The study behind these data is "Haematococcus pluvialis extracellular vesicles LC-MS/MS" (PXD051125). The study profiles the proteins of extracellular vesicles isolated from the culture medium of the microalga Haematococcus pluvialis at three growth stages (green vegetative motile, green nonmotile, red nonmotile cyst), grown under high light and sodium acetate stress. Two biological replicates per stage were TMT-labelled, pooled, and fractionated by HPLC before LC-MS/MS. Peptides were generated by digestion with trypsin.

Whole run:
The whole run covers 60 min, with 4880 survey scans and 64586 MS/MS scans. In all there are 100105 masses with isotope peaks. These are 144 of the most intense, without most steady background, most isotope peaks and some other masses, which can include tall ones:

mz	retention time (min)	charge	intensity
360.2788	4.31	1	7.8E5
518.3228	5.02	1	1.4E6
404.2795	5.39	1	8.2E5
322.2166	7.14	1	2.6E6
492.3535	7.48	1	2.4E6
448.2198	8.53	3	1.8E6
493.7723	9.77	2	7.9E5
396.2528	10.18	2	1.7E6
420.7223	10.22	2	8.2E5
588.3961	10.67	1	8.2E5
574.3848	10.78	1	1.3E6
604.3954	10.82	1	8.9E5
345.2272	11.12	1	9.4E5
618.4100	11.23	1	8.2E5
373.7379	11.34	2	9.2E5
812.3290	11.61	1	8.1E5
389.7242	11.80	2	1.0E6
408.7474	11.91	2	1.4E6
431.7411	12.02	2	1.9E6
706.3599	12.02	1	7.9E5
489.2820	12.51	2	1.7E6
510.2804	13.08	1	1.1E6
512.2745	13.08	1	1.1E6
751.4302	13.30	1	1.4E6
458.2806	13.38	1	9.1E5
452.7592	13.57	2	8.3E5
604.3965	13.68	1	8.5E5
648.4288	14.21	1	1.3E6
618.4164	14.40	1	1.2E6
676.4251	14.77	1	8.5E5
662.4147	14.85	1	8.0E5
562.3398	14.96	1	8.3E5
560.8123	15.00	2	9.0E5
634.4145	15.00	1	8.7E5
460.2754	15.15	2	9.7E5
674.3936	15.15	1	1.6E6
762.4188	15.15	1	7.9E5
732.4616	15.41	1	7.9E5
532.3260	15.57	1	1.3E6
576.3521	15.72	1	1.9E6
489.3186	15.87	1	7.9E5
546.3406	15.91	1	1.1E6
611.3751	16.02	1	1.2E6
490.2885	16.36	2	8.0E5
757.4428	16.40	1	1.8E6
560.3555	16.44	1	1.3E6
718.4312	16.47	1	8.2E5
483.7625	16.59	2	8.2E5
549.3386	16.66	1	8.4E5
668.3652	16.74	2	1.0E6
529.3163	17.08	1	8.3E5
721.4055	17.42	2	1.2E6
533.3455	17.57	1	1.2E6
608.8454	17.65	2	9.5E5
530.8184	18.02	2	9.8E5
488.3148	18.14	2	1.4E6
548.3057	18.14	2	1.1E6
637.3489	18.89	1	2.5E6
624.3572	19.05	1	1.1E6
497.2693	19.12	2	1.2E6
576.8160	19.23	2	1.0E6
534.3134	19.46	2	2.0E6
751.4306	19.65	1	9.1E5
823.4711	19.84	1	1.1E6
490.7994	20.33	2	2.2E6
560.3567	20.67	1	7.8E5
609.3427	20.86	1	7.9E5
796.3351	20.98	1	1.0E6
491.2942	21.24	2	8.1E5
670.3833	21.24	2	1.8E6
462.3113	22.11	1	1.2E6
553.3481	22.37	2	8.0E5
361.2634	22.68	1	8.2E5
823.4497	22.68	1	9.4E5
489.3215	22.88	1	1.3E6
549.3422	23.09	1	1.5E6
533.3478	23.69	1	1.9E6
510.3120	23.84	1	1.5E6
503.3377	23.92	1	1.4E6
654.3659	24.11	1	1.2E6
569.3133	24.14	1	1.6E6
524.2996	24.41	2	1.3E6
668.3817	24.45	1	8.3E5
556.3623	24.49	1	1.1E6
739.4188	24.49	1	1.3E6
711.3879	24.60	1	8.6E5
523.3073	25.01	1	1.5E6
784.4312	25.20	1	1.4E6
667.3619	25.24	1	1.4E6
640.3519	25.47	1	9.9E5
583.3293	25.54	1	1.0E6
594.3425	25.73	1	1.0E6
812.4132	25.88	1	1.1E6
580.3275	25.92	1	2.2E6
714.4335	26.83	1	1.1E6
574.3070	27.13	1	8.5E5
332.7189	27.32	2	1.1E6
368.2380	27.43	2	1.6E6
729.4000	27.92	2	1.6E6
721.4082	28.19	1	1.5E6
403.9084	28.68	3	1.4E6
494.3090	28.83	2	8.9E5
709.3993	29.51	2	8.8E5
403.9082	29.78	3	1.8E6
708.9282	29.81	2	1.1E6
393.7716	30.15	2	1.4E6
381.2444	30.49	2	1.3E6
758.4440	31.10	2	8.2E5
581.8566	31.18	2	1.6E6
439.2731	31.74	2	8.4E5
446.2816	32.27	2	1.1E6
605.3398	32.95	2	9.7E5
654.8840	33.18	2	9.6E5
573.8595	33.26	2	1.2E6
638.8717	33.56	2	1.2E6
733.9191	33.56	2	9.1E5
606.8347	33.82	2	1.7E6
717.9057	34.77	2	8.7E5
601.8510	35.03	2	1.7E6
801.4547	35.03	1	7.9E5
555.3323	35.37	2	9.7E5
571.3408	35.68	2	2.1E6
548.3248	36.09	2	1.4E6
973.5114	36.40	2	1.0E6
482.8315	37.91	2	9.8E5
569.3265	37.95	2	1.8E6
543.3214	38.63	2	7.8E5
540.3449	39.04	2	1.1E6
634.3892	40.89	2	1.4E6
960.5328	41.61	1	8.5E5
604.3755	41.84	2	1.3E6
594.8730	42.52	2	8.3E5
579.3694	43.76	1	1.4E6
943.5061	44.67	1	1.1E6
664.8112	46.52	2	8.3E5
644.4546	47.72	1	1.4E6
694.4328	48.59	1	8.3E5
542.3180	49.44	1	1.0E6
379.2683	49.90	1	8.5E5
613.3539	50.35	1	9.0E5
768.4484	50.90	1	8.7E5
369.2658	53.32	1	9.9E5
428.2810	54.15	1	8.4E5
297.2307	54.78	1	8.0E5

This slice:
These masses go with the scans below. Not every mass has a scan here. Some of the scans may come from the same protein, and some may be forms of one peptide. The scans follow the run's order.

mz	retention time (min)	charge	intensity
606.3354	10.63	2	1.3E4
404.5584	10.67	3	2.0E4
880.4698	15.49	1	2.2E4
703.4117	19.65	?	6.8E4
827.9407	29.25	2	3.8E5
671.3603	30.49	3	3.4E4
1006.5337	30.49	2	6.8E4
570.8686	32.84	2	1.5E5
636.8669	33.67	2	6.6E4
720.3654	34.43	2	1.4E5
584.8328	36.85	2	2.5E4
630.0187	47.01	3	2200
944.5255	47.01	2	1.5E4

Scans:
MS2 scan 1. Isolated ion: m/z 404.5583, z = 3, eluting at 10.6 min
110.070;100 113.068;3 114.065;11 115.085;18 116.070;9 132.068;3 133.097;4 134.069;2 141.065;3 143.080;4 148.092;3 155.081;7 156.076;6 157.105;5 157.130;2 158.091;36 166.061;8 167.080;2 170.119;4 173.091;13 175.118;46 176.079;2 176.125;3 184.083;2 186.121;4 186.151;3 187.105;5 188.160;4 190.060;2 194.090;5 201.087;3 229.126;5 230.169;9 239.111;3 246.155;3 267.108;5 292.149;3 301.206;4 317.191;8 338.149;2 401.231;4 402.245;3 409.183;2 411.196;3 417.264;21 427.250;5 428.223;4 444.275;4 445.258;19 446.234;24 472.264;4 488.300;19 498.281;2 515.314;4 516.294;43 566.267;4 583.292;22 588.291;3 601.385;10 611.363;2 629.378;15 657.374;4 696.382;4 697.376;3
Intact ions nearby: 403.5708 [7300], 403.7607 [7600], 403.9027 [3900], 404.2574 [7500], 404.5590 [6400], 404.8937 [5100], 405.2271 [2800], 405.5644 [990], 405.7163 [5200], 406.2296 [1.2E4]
Peptide call: [TMT6plex]-GGTALHEAAR
How sure: very high, 99%
Fragment ions:
| m/z | ion |
|---|---|
| 110.070 | imm(H) |
| 175.118 | y1 |
| 516.294 | b4 |
| 158.091 | y1-NH3 |
| 446.234 | y4 |
| 583.292 | y5 |
| 417.264 | a3 |
| 445.258 | b3 |
| 488.300 | a4 |
| 115.085 | int AA-CO |
| 629.378 | b5 |
| 173.091 | int TA |
| 601.385 | a5 |
| 230.169 | intact tag |
| 317.191 | y3 |
| 155.081 | int TA-H2O |
| 427.250 | b3-H2O |
| 267.108 | int HE |
| 229.126 | y2-NH3 |
| 428.223 | y4-H2O |
| 143.080 | int AA |
| 566.267 | y5-NH3 |
| 239.111 | int HE-CO |
| 292.149 | y5^2+ |
| 201.087 | int EA |
| 246.155 | y2 |
| 611.363 | b5-H2O |
| 409.183 | int HEAA |
| 498.281 | b4-H2O |

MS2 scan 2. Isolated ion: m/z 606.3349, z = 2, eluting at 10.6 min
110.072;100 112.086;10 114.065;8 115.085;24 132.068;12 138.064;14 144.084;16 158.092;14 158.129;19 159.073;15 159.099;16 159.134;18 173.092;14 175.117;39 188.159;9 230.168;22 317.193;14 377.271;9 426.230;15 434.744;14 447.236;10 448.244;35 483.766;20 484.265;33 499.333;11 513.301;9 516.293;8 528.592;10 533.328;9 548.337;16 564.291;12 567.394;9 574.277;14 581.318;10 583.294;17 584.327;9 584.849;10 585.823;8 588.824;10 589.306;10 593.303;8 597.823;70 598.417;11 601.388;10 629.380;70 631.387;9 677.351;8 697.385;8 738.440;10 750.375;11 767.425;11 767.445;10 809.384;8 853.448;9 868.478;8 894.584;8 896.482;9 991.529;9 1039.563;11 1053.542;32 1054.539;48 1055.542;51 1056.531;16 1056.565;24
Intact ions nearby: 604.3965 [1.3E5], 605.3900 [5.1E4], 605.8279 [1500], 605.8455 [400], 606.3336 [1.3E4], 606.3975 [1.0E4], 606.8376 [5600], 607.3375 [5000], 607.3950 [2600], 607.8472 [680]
The same neutral mass as scan 1, at another charge and at about the same time. The peaks in common include that scan's b4, b5, y1, y3 and y5.
Peptide call: [TMT6plex]-GGTALHEAAR
How sure: very high, 99%
Fragment ions:
| m/z | ion |
|---|---|
| 110.072 | imm(H) |
| 629.380 | b5 |
| 597.823 | parent-NH3^2+ |
| 175.117 | y1 |
| 448.244 | b7^2+ |
| 230.168 | intact tag |
| 483.766 | b8^2+ |
| 583.294 | y5 |
| 426.230 | y8-NH3^2+ |
| 317.193 | y3 |
| 434.744 | y8^2+ |
| 158.092 | y1-NH3 |
| 767.425 | y7 |
| 750.375 | y7-NH3 |
| 112.086 | imm(R-NH3) |
| 601.388 | a5 |
| 868.478 | y8 |
| 516.293 | b4 |

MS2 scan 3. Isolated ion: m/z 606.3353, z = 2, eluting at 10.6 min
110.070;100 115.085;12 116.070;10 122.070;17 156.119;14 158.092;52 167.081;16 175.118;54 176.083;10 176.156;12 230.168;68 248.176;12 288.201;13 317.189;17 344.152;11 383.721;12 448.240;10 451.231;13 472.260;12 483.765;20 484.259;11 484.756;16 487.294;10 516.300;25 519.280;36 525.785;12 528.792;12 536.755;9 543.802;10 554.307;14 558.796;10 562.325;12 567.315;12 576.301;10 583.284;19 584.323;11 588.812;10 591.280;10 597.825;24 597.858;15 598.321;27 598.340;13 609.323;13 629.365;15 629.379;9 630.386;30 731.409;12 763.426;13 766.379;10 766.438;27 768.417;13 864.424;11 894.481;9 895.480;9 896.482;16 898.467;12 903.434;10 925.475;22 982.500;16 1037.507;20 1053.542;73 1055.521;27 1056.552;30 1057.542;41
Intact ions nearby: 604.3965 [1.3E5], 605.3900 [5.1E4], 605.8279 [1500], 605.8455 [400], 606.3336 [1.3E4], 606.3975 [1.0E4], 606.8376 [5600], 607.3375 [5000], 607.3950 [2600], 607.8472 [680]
The same precursor as scan 2 and at about the same time. Shared peaks include that scan's b4, b5, b7^2+, b8^2+, y1, y3 and y5.
Peptide call: [TMT6plex]-GGTALHEAAR
How sure: very high, 99%
Fragment ions:
| m/z | ion |
|---|---|
| 110.070 | imm(H) |
| 230.168 | intact tag |
| 175.118 | y1 |
| 158.092 | y1-NH3 |
| 519.280 | b9^2+ |
| 766.438 | b6 |
| 516.300 | b4 |
| 597.825 | parent-NH3^2+ |
| 925.475 | y9 |
| 483.765 | b8^2+ |
| 583.284 | y5 |
| 317.189 | y3 |
| 383.721 | b6^2+ |
| 448.240 | b7^2+ |
| 895.480 | b7 |
| 629.379 | b5 |

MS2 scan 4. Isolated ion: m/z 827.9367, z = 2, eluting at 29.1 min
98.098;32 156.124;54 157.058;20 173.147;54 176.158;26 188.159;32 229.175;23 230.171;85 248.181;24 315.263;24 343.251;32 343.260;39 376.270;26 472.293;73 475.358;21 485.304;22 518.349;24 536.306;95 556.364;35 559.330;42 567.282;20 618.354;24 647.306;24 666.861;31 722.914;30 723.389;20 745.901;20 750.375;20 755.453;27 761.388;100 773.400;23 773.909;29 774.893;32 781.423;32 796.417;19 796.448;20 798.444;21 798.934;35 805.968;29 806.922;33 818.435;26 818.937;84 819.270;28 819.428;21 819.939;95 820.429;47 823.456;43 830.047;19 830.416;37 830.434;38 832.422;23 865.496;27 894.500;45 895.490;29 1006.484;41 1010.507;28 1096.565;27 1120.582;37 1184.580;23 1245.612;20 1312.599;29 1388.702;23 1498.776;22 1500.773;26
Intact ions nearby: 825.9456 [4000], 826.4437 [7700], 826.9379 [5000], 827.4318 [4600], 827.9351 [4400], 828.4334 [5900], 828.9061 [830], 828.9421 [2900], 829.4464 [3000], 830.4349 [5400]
Peptide call: [TMT6plex]-LESSDASSLC[Carbamidomethyl]K[TMT6plex]
How sure: very high, 99%
Fragment ions:
| m/z | ion |
|---|---|
| 761.388 | b5 |
| 536.306 | y2 |
| 230.171 | intact tag |
| 818.937 | parent-H2O^2+ |
| 472.293 | b2 |
| 894.500 | y6 |
| 823.456 | y5 |
| 559.330 | b3 |
| 1006.484 | b8 |
| 343.251 | b1 |
| 1096.565 | y8 |
| 376.270 | y1 |
| 315.263 | a1 |
| 832.422 | b6 |
| 819.428 | parent-NH3^2+ |

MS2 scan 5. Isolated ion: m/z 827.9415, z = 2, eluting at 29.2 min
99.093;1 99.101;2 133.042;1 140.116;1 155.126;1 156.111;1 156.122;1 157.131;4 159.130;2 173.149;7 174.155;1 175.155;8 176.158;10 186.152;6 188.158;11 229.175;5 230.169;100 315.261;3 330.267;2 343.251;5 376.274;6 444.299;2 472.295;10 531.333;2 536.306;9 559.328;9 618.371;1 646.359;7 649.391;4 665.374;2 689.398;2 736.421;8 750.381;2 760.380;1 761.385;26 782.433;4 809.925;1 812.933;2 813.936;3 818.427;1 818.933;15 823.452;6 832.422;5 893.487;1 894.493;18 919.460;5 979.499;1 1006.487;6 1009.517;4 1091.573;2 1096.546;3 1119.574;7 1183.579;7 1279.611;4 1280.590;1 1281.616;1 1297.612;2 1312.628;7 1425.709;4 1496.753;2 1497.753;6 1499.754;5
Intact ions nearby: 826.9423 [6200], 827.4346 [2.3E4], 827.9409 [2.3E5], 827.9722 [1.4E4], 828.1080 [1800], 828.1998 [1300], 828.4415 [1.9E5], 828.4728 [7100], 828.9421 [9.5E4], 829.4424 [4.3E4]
The same precursor as scan 4 and at about the same time. The peaks in common include scan 4's b5, b6, b8, y1, y2, y5, y6 and y8.
Peptide call: [TMT6plex]-LESSDASSLC[Carbamidomethyl]K[TMT6plex]
How sure: very high, 99%
Fragment ions:
| m/z | ion |
|---|---|
| 230.169 | intact tag |
| 761.385 | b5 |
| 894.493 | y6 |
| 818.933 | parent-H2O^2+ |
| 472.295 | b2 |
| 536.306 | y2 |
| 559.328 | b3 |
| 736.421 | y4 |
| 1183.579 | y9 |
| 1119.574 | b9 |
| 1312.628 | y10 |
| 646.359 | b4 |
| 823.452 | y5 |
| 376.274 | y1 |
| 1006.487 | b8 |
| 343.251 | b1 |
| 919.460 | b7 |
| 832.422 | b6 |
| 649.391 | y3 |
| 1279.611 | b10 |
| 1009.517 | y7 |
| 1096.546 | y8 |
| 315.261 | a1 |
| 444.299 | a2 |
| 531.333 | a3 |
| 1091.573 | a9 |
| 133.042 | imm(C(cam)) |

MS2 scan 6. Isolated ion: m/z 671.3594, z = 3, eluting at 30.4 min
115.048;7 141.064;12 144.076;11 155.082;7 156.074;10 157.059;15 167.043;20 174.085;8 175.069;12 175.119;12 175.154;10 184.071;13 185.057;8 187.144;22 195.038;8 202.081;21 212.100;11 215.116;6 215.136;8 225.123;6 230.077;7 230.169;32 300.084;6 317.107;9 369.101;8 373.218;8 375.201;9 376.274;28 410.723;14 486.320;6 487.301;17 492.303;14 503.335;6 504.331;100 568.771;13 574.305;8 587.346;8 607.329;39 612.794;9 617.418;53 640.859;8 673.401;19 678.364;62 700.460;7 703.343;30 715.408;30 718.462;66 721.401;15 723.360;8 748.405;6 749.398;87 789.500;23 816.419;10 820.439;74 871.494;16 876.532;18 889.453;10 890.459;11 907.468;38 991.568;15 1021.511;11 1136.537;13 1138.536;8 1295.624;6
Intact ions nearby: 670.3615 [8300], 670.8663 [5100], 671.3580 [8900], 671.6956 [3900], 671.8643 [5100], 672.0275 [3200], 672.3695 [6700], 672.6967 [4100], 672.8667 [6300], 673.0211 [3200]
Peptide call: [TMT6plex]-VYDAAASNDSATLQK[TMT6plex]
How sure: very high, 99%
Fragment ions:
| m/z | ion |
|---|---|
| 504.331 | y2 |
| 749.398 | b5 |
| 820.439 | b6 |
| 718.462 | y4 |
| 678.364 | b4 |
| 617.418 | y3 |
| 607.329 | b3 |
| 907.468 | b7 |
| 230.169 | intact tag |
| 376.274 | y1 |
| 789.500 | y5 |
| 202.081 | int SN |
| 876.532 | y6 |
| 487.301 | y2-NH3 |
| 721.401 | a5 |
| 492.303 | b2 |
| 184.071 | int SN-H2O |
| 1136.537 | b9 |
| 890.459 | b7-H2O isotope |
| 1021.511 | b8 |
| 889.453 | b7-H2O |
| 317.107 | int SND |
| 174.085 | int SN-CO |
| 230.077 | int ND |
| 486.320 | y2-H2O |

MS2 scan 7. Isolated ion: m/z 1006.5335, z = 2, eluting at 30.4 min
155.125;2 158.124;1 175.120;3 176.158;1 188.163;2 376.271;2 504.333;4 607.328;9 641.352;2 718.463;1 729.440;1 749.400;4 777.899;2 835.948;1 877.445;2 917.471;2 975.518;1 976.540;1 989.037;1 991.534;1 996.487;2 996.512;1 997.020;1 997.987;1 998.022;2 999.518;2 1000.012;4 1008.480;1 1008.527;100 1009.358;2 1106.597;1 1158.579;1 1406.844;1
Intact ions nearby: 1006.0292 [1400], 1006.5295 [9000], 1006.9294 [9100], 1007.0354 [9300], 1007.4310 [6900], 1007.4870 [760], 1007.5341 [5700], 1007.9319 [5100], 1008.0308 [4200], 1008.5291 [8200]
The same neutral mass as scan 6, in a different charge state and at about the same time. Shared peaks include that scan's b3, b5, y1, y2 and y4.
Peptide call: [TMT6plex]-VYDAAASNDSATLQK[TMT6plex]
How sure: high, 90%
Fragment ions:
| m/z | ion |
|---|---|
| 607.328 | b3 |
| 504.333 | y2 |
| 749.400 | b5 |
| 376.271 | y1 |
| 998.022 | parent-NH3^2+ |
| 718.463 | y4 |

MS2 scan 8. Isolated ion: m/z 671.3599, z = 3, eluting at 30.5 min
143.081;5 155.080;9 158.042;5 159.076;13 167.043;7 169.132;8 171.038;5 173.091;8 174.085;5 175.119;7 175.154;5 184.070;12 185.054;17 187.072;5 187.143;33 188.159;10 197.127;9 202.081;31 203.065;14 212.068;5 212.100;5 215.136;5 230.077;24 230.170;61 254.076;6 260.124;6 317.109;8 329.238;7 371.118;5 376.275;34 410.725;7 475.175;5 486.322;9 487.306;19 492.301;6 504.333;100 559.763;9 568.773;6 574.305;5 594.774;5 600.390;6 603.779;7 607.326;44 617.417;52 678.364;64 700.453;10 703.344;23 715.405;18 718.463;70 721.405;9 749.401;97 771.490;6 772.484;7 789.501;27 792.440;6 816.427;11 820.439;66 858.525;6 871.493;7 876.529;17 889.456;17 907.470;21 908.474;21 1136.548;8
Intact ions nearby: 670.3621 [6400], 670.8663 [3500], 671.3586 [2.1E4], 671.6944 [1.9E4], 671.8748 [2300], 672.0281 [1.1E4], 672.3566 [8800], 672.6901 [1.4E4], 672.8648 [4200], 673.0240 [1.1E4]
The same precursor as scan 6 and at about the same time. The peaks in common include that scan's b7, b9, y1, y2, y3, y4, y5 and y6.
Peptide call: [TMT6plex]-VYDAAASNDSATLQK[TMT6plex]
How sure: very high, 99%
Fragment ions:
| m/z | ion |
|---|---|
| 504.333 | y2 |
| 749.401 | b5 |
| 718.463 | y4 |
| 820.439 | b6 |
| 678.364 | b4 |
| 230.170 | intact tag |
| 617.417 | y3 |
| 607.326 | b3 |
| 376.275 | y1 |
| 187.143 | int TL-CO |
| 202.081 | int SN |
| 789.501 | y5 |
| 230.077 | int ND |
| 908.474 | b7 isotope |
| 907.470 | b7 |
| 487.306 | y2-NH3 |
| 876.529 | y6 |
| 889.456 | b7-H2O |
| 185.054 | int DS-H2O |
| 203.065 | int DS |
| 159.076 | int AS |
| 184.070 | int SN-H2O |
| 700.453 | y4-H2O |
| 721.405 | a5 |
| 486.322 | y2-H2O |
| 197.127 | int TL-H2O |
| 155.080 | int AT-H2O |
| 1136.548 | b9 |
| 317.109 | int SND |
| 173.091 | int AT |
| 329.238 | b1 |
| 792.440 | a6 |
| 492.301 | b2 |
| 600.390 | y3-NH3 |
| 858.525 | y6-H2O |
| 771.490 | y5-H2O |
| 260.124 | int SAT |
| 174.085 | int SN-CO |
| 143.081 | int AA |
| 215.136 | int TL |
| 187.072 | int DA |

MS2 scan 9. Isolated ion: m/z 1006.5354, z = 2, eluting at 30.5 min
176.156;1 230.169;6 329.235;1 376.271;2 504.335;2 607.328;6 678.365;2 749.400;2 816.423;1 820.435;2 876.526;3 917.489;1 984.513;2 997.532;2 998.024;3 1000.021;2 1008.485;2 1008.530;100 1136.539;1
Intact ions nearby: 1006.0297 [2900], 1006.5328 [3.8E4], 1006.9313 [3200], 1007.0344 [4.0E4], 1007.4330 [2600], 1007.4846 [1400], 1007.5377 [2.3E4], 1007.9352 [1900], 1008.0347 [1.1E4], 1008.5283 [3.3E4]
Same neutral mass as scan 6, in a different charge state and at about the same time. The peaks in common include scan 6's b3, b4, b5, b6, b9, y1, y2 and y6.
Peptide call: [TMT6plex]-VYDAAASNDSATLQK[TMT6plex]
How sure: very high, 99%
Fragment ions:
| m/z | ion |
|---|---|
| 607.328 | b3 |
| 230.169 | intact tag |
| 876.526 | y6 |
| 998.024 | parent-NH3^2+ |
| 504.335 | y2 |
| 997.532 | parent-H2O^2+ |
| 678.365 | b4 |
| 820.435 | b6 |
| 376.271 | y1 |
| 749.400 | b5 |
| 1136.539 | b9 |
| 329.235 | b1 |

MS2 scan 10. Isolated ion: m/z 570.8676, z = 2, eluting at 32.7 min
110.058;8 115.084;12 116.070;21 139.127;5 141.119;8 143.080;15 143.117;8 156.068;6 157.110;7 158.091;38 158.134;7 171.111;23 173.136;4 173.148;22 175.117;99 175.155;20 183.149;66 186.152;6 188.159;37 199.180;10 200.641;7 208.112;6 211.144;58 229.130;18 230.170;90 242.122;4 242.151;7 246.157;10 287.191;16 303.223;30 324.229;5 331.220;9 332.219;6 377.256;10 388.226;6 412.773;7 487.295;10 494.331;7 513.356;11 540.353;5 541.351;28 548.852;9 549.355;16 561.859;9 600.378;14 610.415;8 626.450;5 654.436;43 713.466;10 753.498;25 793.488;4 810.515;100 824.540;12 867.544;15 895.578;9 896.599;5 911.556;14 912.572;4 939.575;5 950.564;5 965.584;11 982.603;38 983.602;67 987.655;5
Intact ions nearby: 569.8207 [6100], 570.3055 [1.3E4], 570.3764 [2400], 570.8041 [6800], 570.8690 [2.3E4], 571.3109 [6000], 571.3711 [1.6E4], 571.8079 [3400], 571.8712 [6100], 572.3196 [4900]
Peptide call: [TMT6plex]-TPLIVAAAR
How sure: very high, 99%
Fragment ions:
| m/z | ion |
|---|---|
| 810.515 | y8 |
| 175.117 | y1 |
| 230.170 | intact tag |
| 183.149 | int PL-CO |
| 211.144 | int PL |
| 654.436 | b4 |
| 158.091 | y1-NH3 |
| 303.223 | a1 |
| 541.351 | b3 |
| 753.498 | b5 |
| 171.111 | int VA |
| 229.130 | y2-NH3 |
| 143.080 | int AA |
| 600.378 | y6 |
| 115.084 | int AA-CO |
| 824.540 | b6 |
| 513.356 | a3 |
| 487.295 | y5 |
| 713.466 | y7 |
| 246.157 | y2 |
| 895.578 | b7 |
| 561.859 | parent-H2O^2+ |
| 331.220 | b1 |
| 143.117 | int VA-CO |
| 494.331 | int PLIVA |
| 388.226 | y4 |
| 324.229 | int PLI |
| 793.488 | y8-NH3 |

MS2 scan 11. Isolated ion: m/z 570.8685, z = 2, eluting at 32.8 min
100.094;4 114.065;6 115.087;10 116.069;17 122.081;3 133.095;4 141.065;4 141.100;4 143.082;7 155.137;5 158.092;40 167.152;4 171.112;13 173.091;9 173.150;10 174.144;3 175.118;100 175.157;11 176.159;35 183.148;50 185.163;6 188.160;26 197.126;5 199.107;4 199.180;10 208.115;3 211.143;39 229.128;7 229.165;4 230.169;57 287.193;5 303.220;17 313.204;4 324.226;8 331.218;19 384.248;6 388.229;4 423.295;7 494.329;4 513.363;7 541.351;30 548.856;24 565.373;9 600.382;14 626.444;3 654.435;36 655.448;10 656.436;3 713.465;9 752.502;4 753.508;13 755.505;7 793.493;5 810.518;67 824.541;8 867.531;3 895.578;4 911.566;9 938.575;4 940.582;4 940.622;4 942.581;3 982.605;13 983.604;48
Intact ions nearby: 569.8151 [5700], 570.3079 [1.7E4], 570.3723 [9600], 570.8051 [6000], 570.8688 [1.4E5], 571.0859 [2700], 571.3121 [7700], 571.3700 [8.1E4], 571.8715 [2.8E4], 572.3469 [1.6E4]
Same precursor as scan 10 and at about the same time. The peaks in common include that scan's b5, b6, b7, y1, y4, y6, y7 and y8.
Peptide call: [TMT6plex]-TPLIVAAAR
How sure: very high, 99%
Fragment ions:
| m/z | ion |
|---|---|
| 175.118 | y1 |
| 810.518 | y8 |
| 230.169 | intact tag |
| 183.148 | int PL-CO |
| 158.092 | y1-NH3 |
| 211.143 | int PL |
| 654.435 | b4 |
| 541.351 | b3 |
| 331.218 | b1 |
| 303.220 | a1 |
| 600.382 | y6 |
| 753.508 | b5 |
| 171.112 | int VA |
| 115.087 | int AA-CO |
| 565.373 | int PLIVAA |
| 713.465 | y7 |
| 324.226 | int PLI |
| 824.541 | b6 |
| 229.128 | y2-NH3 |
| 143.082 | int AA |
| 513.363 | a3 |
| 423.295 | int PLIV |
| 793.493 | y8-NH3 |
| 895.578 | b7 |
| 388.229 | y4 |
| 494.329 | int PLIVA |
| 626.444 | a4 |

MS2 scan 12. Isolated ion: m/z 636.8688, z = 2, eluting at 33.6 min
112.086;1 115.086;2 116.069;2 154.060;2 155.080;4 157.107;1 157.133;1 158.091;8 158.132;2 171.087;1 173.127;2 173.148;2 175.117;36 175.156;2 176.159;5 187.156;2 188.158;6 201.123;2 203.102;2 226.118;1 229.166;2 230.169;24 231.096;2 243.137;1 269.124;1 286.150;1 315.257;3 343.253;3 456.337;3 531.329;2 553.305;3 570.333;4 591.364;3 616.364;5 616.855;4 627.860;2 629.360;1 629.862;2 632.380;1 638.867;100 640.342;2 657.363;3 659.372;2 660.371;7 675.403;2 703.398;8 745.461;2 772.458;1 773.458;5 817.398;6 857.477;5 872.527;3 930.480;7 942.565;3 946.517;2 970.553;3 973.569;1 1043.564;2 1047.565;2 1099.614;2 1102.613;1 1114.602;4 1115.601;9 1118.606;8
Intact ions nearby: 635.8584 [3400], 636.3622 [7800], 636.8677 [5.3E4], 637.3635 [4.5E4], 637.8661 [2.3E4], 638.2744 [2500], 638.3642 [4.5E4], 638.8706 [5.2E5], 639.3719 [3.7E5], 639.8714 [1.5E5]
Peptide call: [TMT6plex]-LLC[Carbamidomethyl]SPGLQR
How sure: very high, 99%
Fragment ions:
| m/z | ion |
|---|---|
| 175.117 | y1 |
| 230.169 | intact tag |
| 703.398 | b4 |
| 158.091 | y1-NH3 |
| 930.480 | y8 |
| 817.398 | y7 |
| 616.364 | b3 |
| 857.477 | b6 |
| 570.333 | y5 |
| 970.553 | b7 |
| 456.337 | b2 |
| 315.257 | a1 |
| 343.253 | b1 |
| 553.305 | y5-NH3 |
| 942.565 | a7 |
| 657.363 | y6 |
| 627.860 | parent-H2O^2+ |
| 675.403 | a4 |
| 640.342 | y6-NH3 |
| 286.150 | y2-NH3 |
| 112.086 | imm(R-NH3) |
| 157.107 | y1-H2O |

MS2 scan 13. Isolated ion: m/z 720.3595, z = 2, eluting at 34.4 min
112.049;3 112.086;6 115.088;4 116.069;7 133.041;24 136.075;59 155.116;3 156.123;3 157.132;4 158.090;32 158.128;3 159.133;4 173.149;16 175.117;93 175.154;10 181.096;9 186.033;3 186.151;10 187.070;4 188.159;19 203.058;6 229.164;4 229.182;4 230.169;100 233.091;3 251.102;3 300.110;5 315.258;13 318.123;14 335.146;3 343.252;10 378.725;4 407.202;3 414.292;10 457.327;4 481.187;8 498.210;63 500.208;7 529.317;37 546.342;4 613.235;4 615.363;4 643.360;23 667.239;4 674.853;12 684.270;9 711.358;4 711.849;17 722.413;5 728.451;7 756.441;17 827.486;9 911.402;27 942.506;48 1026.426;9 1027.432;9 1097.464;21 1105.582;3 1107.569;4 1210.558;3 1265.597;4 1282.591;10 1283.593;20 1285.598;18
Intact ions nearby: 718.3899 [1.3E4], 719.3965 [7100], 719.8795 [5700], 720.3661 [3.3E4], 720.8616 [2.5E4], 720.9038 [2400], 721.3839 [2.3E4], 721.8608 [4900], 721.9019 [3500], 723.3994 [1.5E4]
Peptide call: [TMT6plex]-LADNIADYC[Carbamidomethyl]R
How sure: very high, 99%
Fragment ions:
| m/z | ion |
|---|---|
| 230.169 | intact tag |
| 175.117 | y1 |
| 498.210 | y3 |
| 136.075 | imm(Y) |
| 942.506 | b7 |
| 529.317 | b3 |
| 158.090 | y1-NH3 |
| 911.402 | y7 |
| 133.041 | imm(C(cam)) |
| 643.360 | b4 |
| 1097.464 | y9 |
| 756.441 | b5 |
| 711.849 | parent-NH3^2+ |
| 318.123 | y2-NH3 |
| 315.258 | a1 |
| 343.252 | b1 |
| 414.292 | b2 |
| 1027.432 | y8 isotope |
| 1026.426 | y8 |
| 684.270 | y5 |
| 827.486 | b6 |
| 481.187 | y3-NH3 |
| 728.451 | a5 |
| 112.086 | imm(R-NH3) |
| 613.235 | y4 |
| 187.070 | int AD |
| 711.358 | parent-H2O^2+ |
| 615.363 | a4 |
| 667.239 | y5-NH3 |
| 1265.597 | b9 |
| 1105.582 | b8 |
| 335.146 | y2 |

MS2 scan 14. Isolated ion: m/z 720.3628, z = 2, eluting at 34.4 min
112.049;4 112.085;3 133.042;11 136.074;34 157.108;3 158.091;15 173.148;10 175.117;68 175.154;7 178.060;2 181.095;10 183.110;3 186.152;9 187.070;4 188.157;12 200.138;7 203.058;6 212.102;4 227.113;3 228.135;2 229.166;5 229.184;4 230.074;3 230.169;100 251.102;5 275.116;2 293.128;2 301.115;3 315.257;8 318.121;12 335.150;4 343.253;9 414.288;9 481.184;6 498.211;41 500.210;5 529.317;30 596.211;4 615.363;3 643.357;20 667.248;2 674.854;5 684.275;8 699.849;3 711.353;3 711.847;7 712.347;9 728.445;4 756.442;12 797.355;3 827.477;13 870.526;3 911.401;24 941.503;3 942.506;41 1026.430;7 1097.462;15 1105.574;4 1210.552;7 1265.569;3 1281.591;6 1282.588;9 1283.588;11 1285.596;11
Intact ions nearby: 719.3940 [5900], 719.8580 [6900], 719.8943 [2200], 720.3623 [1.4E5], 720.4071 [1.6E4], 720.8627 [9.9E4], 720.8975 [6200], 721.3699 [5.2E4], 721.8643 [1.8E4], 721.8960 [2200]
Same precursor as scan 13 and at about the same time. Recurring here: scan 13's b8, y1, y2, y3, y5, y7, y8 and y9.
Peptide call: [TMT6plex]-LADNIADYC[Carbamidomethyl]R
How sure: very high, 99%
Fragment ions:
| m/z | ion |
|---|---|
| 230.169 | intact tag |
| 175.117 | y1 |
| 942.506 | b7 |
| 498.211 | y3 |
| 136.074 | imm(Y) |
| 529.317 | b3 |
| 911.401 | y7 |
| 643.357 | b4 |
| 158.091 | y1-NH3 |
| 1097.462 | y9 |
| 827.477 | b6 |
| 756.442 | b5 |
| 318.121 | y2-NH3 |
| 133.042 | imm(C(cam)) |
| 414.288 | b2 |
| 712.347 | parent-NH3^2+ isotope |
| 343.253 | b1 |
| 315.257 | a1 |
| 684.275 | y5 |
| 1026.430 | y8 |
| 711.847 | parent-NH3^2+ |
| 200.138 | int NI-CO |
| 481.184 | y3-NH3 |
| 1105.574 | b8 |
| 187.070 | int AD |
| 596.211 | y4-NH3 |
| 728.445 | a5 |
| 335.150 | y2 |
| 797.355 | y6 |
| 112.085 | imm(R-NH3) |
| 301.115 | int ADN |
| 157.108 | y1-H2O |
| 615.363 | a4 |
| 230.074 | int DN |
| 711.353 | parent-H2O^2+ |
| 228.135 | int NI |
| 667.248 | y5-NH3 |

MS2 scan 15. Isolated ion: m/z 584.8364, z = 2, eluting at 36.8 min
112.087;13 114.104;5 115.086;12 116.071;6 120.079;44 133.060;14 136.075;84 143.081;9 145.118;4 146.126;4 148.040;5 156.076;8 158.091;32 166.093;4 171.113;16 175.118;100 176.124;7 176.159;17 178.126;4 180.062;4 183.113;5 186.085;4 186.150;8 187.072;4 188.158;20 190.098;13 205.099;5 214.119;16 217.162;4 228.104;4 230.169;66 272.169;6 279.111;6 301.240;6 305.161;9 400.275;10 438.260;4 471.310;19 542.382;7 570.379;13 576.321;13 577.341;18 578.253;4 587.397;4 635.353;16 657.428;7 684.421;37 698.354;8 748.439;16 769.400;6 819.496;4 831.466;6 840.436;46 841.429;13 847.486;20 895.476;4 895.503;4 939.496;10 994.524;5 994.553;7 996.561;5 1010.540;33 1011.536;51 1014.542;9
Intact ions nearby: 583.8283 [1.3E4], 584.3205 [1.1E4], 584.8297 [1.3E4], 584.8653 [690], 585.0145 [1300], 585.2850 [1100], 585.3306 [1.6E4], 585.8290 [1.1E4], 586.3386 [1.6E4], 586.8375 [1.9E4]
Peptide call: [TMT6plex]-VAAVNYFR
How sure: very high, 99%
Fragment ions:
| m/z | ion |
|---|---|
| 175.118 | y1 |
| 136.075 | imm(Y) |
| 230.169 | intact tag |
| 840.436 | y7 |
| 120.079 | imm(F) |
| 684.421 | b5 |
| 158.091 | y1-NH3 |
| 847.486 | b6 |
| 471.310 | b3 |
| 214.119 | int VN |
| 171.113 | int AV |
| 112.087 | imm(R-NH3) |
| 570.379 | b4 |
| 576.321 | parent-NH3^2+ |
| 115.086 | int AA-CO |
| 400.275 | b2 |
| 305.161 | y2-NH3 |
| 143.081 | int AA |
| 698.354 | y5 |
| 176.124 | y1 isotope |
| 542.382 | a4 |
| 994.553 | b7 |
| 769.400 | y6 |
| 301.240 | a1 |
| 819.496 | a6 |

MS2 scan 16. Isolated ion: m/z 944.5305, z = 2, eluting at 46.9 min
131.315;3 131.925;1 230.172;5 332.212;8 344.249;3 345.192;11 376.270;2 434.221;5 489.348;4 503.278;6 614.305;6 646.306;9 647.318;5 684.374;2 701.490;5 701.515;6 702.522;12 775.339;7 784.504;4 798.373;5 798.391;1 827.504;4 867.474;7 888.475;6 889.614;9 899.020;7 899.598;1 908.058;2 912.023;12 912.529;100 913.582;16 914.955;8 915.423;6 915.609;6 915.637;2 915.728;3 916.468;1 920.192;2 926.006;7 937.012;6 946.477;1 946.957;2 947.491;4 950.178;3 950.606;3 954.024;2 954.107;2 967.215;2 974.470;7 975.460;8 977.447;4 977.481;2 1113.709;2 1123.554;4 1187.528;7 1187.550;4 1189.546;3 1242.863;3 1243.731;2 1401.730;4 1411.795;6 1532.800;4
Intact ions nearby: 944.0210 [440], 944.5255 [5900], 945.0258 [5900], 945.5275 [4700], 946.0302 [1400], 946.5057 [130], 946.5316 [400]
Peptide call: [TMT6plex]-GM[Oxidation]PDESIPDLVLK[TMT6plex]
How sure: very high, 99%
Fragment ions:
| m/z | ion |
|---|---|
| 912.529 | parent-CH4SO^2+ |
| 913.582 | y6 |
| 646.306 | b4 |
| 975.460 | b7 |
| 775.339 | b5 |
| 503.278 | a3 |
| 701.515 | y4 |
| 434.221 | b2 |
| 489.348 | y2 |
| 1187.550 | b9 |
| 376.270 | y1 |
| 1113.709 | y8 |

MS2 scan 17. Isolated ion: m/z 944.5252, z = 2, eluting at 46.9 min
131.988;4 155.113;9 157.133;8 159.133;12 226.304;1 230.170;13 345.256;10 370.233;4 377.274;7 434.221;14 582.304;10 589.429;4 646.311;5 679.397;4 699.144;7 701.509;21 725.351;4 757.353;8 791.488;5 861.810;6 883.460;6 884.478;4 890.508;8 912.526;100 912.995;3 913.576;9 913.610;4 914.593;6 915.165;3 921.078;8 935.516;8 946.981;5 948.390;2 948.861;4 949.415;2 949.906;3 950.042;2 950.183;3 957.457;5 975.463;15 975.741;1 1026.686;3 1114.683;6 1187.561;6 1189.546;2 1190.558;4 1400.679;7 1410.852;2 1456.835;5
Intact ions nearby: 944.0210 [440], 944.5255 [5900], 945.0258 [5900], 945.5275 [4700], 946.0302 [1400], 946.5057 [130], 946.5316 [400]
The same precursor as scan 16 and at about the same time. The peaks in common include scan 16's b2, b4, b7, b9, y4 and y6.
Peptide call: [TMT6plex]-GM[Oxidation]PDESIPDLVLK[TMT6plex]
How sure: very high, 99%
Fragment ions:
| m/z | ion |
|---|---|
| 912.526 | parent-CH4SO^2+ |
| 701.509 | y4 |
| 975.463 | b7 |
| 434.221 | b2 |
| 230.170 | intact tag |
| 913.576 | y6 |
| 757.353 | b5-H2O |
| 935.516 | parent-H2O^2+ |
| 1187.561 | b9 |
| 957.457 | b7-H2O |
| 646.311 | b4 |
| 679.397 | y10^2+ |
| 370.233 | b2-CH4SO |
| 1026.686 | y7 |

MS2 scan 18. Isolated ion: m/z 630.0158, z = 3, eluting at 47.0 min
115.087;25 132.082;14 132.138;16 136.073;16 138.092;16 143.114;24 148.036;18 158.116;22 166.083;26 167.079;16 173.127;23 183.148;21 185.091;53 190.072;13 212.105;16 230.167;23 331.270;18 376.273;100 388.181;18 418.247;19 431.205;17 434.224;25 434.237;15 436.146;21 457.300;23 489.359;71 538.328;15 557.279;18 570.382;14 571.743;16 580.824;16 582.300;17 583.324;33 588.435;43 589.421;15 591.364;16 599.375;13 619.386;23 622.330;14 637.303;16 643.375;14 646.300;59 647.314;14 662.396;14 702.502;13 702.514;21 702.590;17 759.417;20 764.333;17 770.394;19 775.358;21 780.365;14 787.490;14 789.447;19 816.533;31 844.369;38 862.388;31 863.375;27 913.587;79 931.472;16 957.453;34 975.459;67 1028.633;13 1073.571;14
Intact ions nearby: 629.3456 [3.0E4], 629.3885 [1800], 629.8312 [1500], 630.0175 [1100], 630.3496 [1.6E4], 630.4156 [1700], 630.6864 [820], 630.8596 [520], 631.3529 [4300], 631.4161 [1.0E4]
The same neutral mass as scan 17, in a different charge state and at about the same time. Recurring here: that scan's b2, b4, b7 and y6.
Peptide call: [TMT6plex]-GM[Oxidation]PDESIPDLVLK[TMT6plex]
How sure: very high, 99%
Fragment ions:
| m/z | ion |
|---|---|
| 376.273 | y1 |
| 913.587 | y6 |
| 489.359 | y2 |
| 975.459 | b7 |
| 646.300 | b4 |
| 588.435 | y3 |
| 844.369 | b6-H2O |
| 957.453 | b7-H2O |
| 816.533 | y5 |
| 862.388 | b6 |
| 434.224 | b2 |
| 457.300 | y6^2+ |
| 230.167 | intact tag |
| 775.358 | b5 |

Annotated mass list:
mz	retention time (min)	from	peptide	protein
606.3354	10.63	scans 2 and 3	[TMT6plex]-GGTALHEAAR	ANK_REP_REGION domain-containing protein (A0A699ZLY7)
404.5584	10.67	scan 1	[TMT6plex]-GGTALHEAAR	ANK_REP_REGION domain-containing protein (A0A699ZLY7)
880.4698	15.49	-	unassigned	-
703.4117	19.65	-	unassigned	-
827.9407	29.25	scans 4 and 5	[TMT6plex]-LESSDASSLC[Carbamidomethyl]K[TMT6plex]	Mitochondrial transcription termination factor (A0A699Z508)
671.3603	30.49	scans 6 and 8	[TMT6plex]-VYDAAASNDSATLQK[TMT6plex]	ANK_REP_REGION domain-containing protein (A0A699ZLY7)
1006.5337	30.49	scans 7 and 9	[TMT6plex]-VYDAAASNDSATLQK[TMT6plex]	ANK_REP_REGION domain-containing protein (A0A699ZLY7)
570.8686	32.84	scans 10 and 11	[TMT6plex]-TPLIVAAAR	ANK_REP_REGION domain-containing protein (A0A699ZLY7)
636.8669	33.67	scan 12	[TMT6plex]-LLC[Carbamidomethyl]SPGLQR	Mitochondrial transcription termination factor (A0A699Z508)
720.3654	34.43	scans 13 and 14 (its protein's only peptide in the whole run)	[TMT6plex]-LADNIADYC[Carbamidomethyl]R	Uroporphyrinogen decarboxylase (A0A699Z6C7) (rests on one peptide)
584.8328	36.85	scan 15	[TMT6plex]-VAAVNYFR	Mitochondrial transcription termination factor (A0A699Z508)
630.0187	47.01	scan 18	[TMT6plex]-GM[Oxidation]PDESIPDLVLK[TMT6plex]	Mitochondrial transcription termination factor (A0A699Z508)
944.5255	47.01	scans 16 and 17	[TMT6plex]-GM[Oxidation]PDESIPDLVLK[TMT6plex]	Mitochondrial transcription termination factor (A0A699Z508)

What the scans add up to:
- Scans 1, 2, 3, 6, 7, 8, 9, 10 and 11: 3 peptides of ANK_REP_REGION domain-containing protein (HaLaN_16855, A0A699ZLY7, Haematococcus lacustris). These scans cover residues 12-26, 52-60 and 87-96 of its 134 residues.
- Scans 4, 5, 12, 15, 16, 17 and 18: 4 peptides of Mitochondrial transcription termination factor (HaLaN_09976, A0A699Z508, Haematococcus lacustris). These scans cover residues 133-141, 216-228, 237-247 and 266-273 of its 296 residues.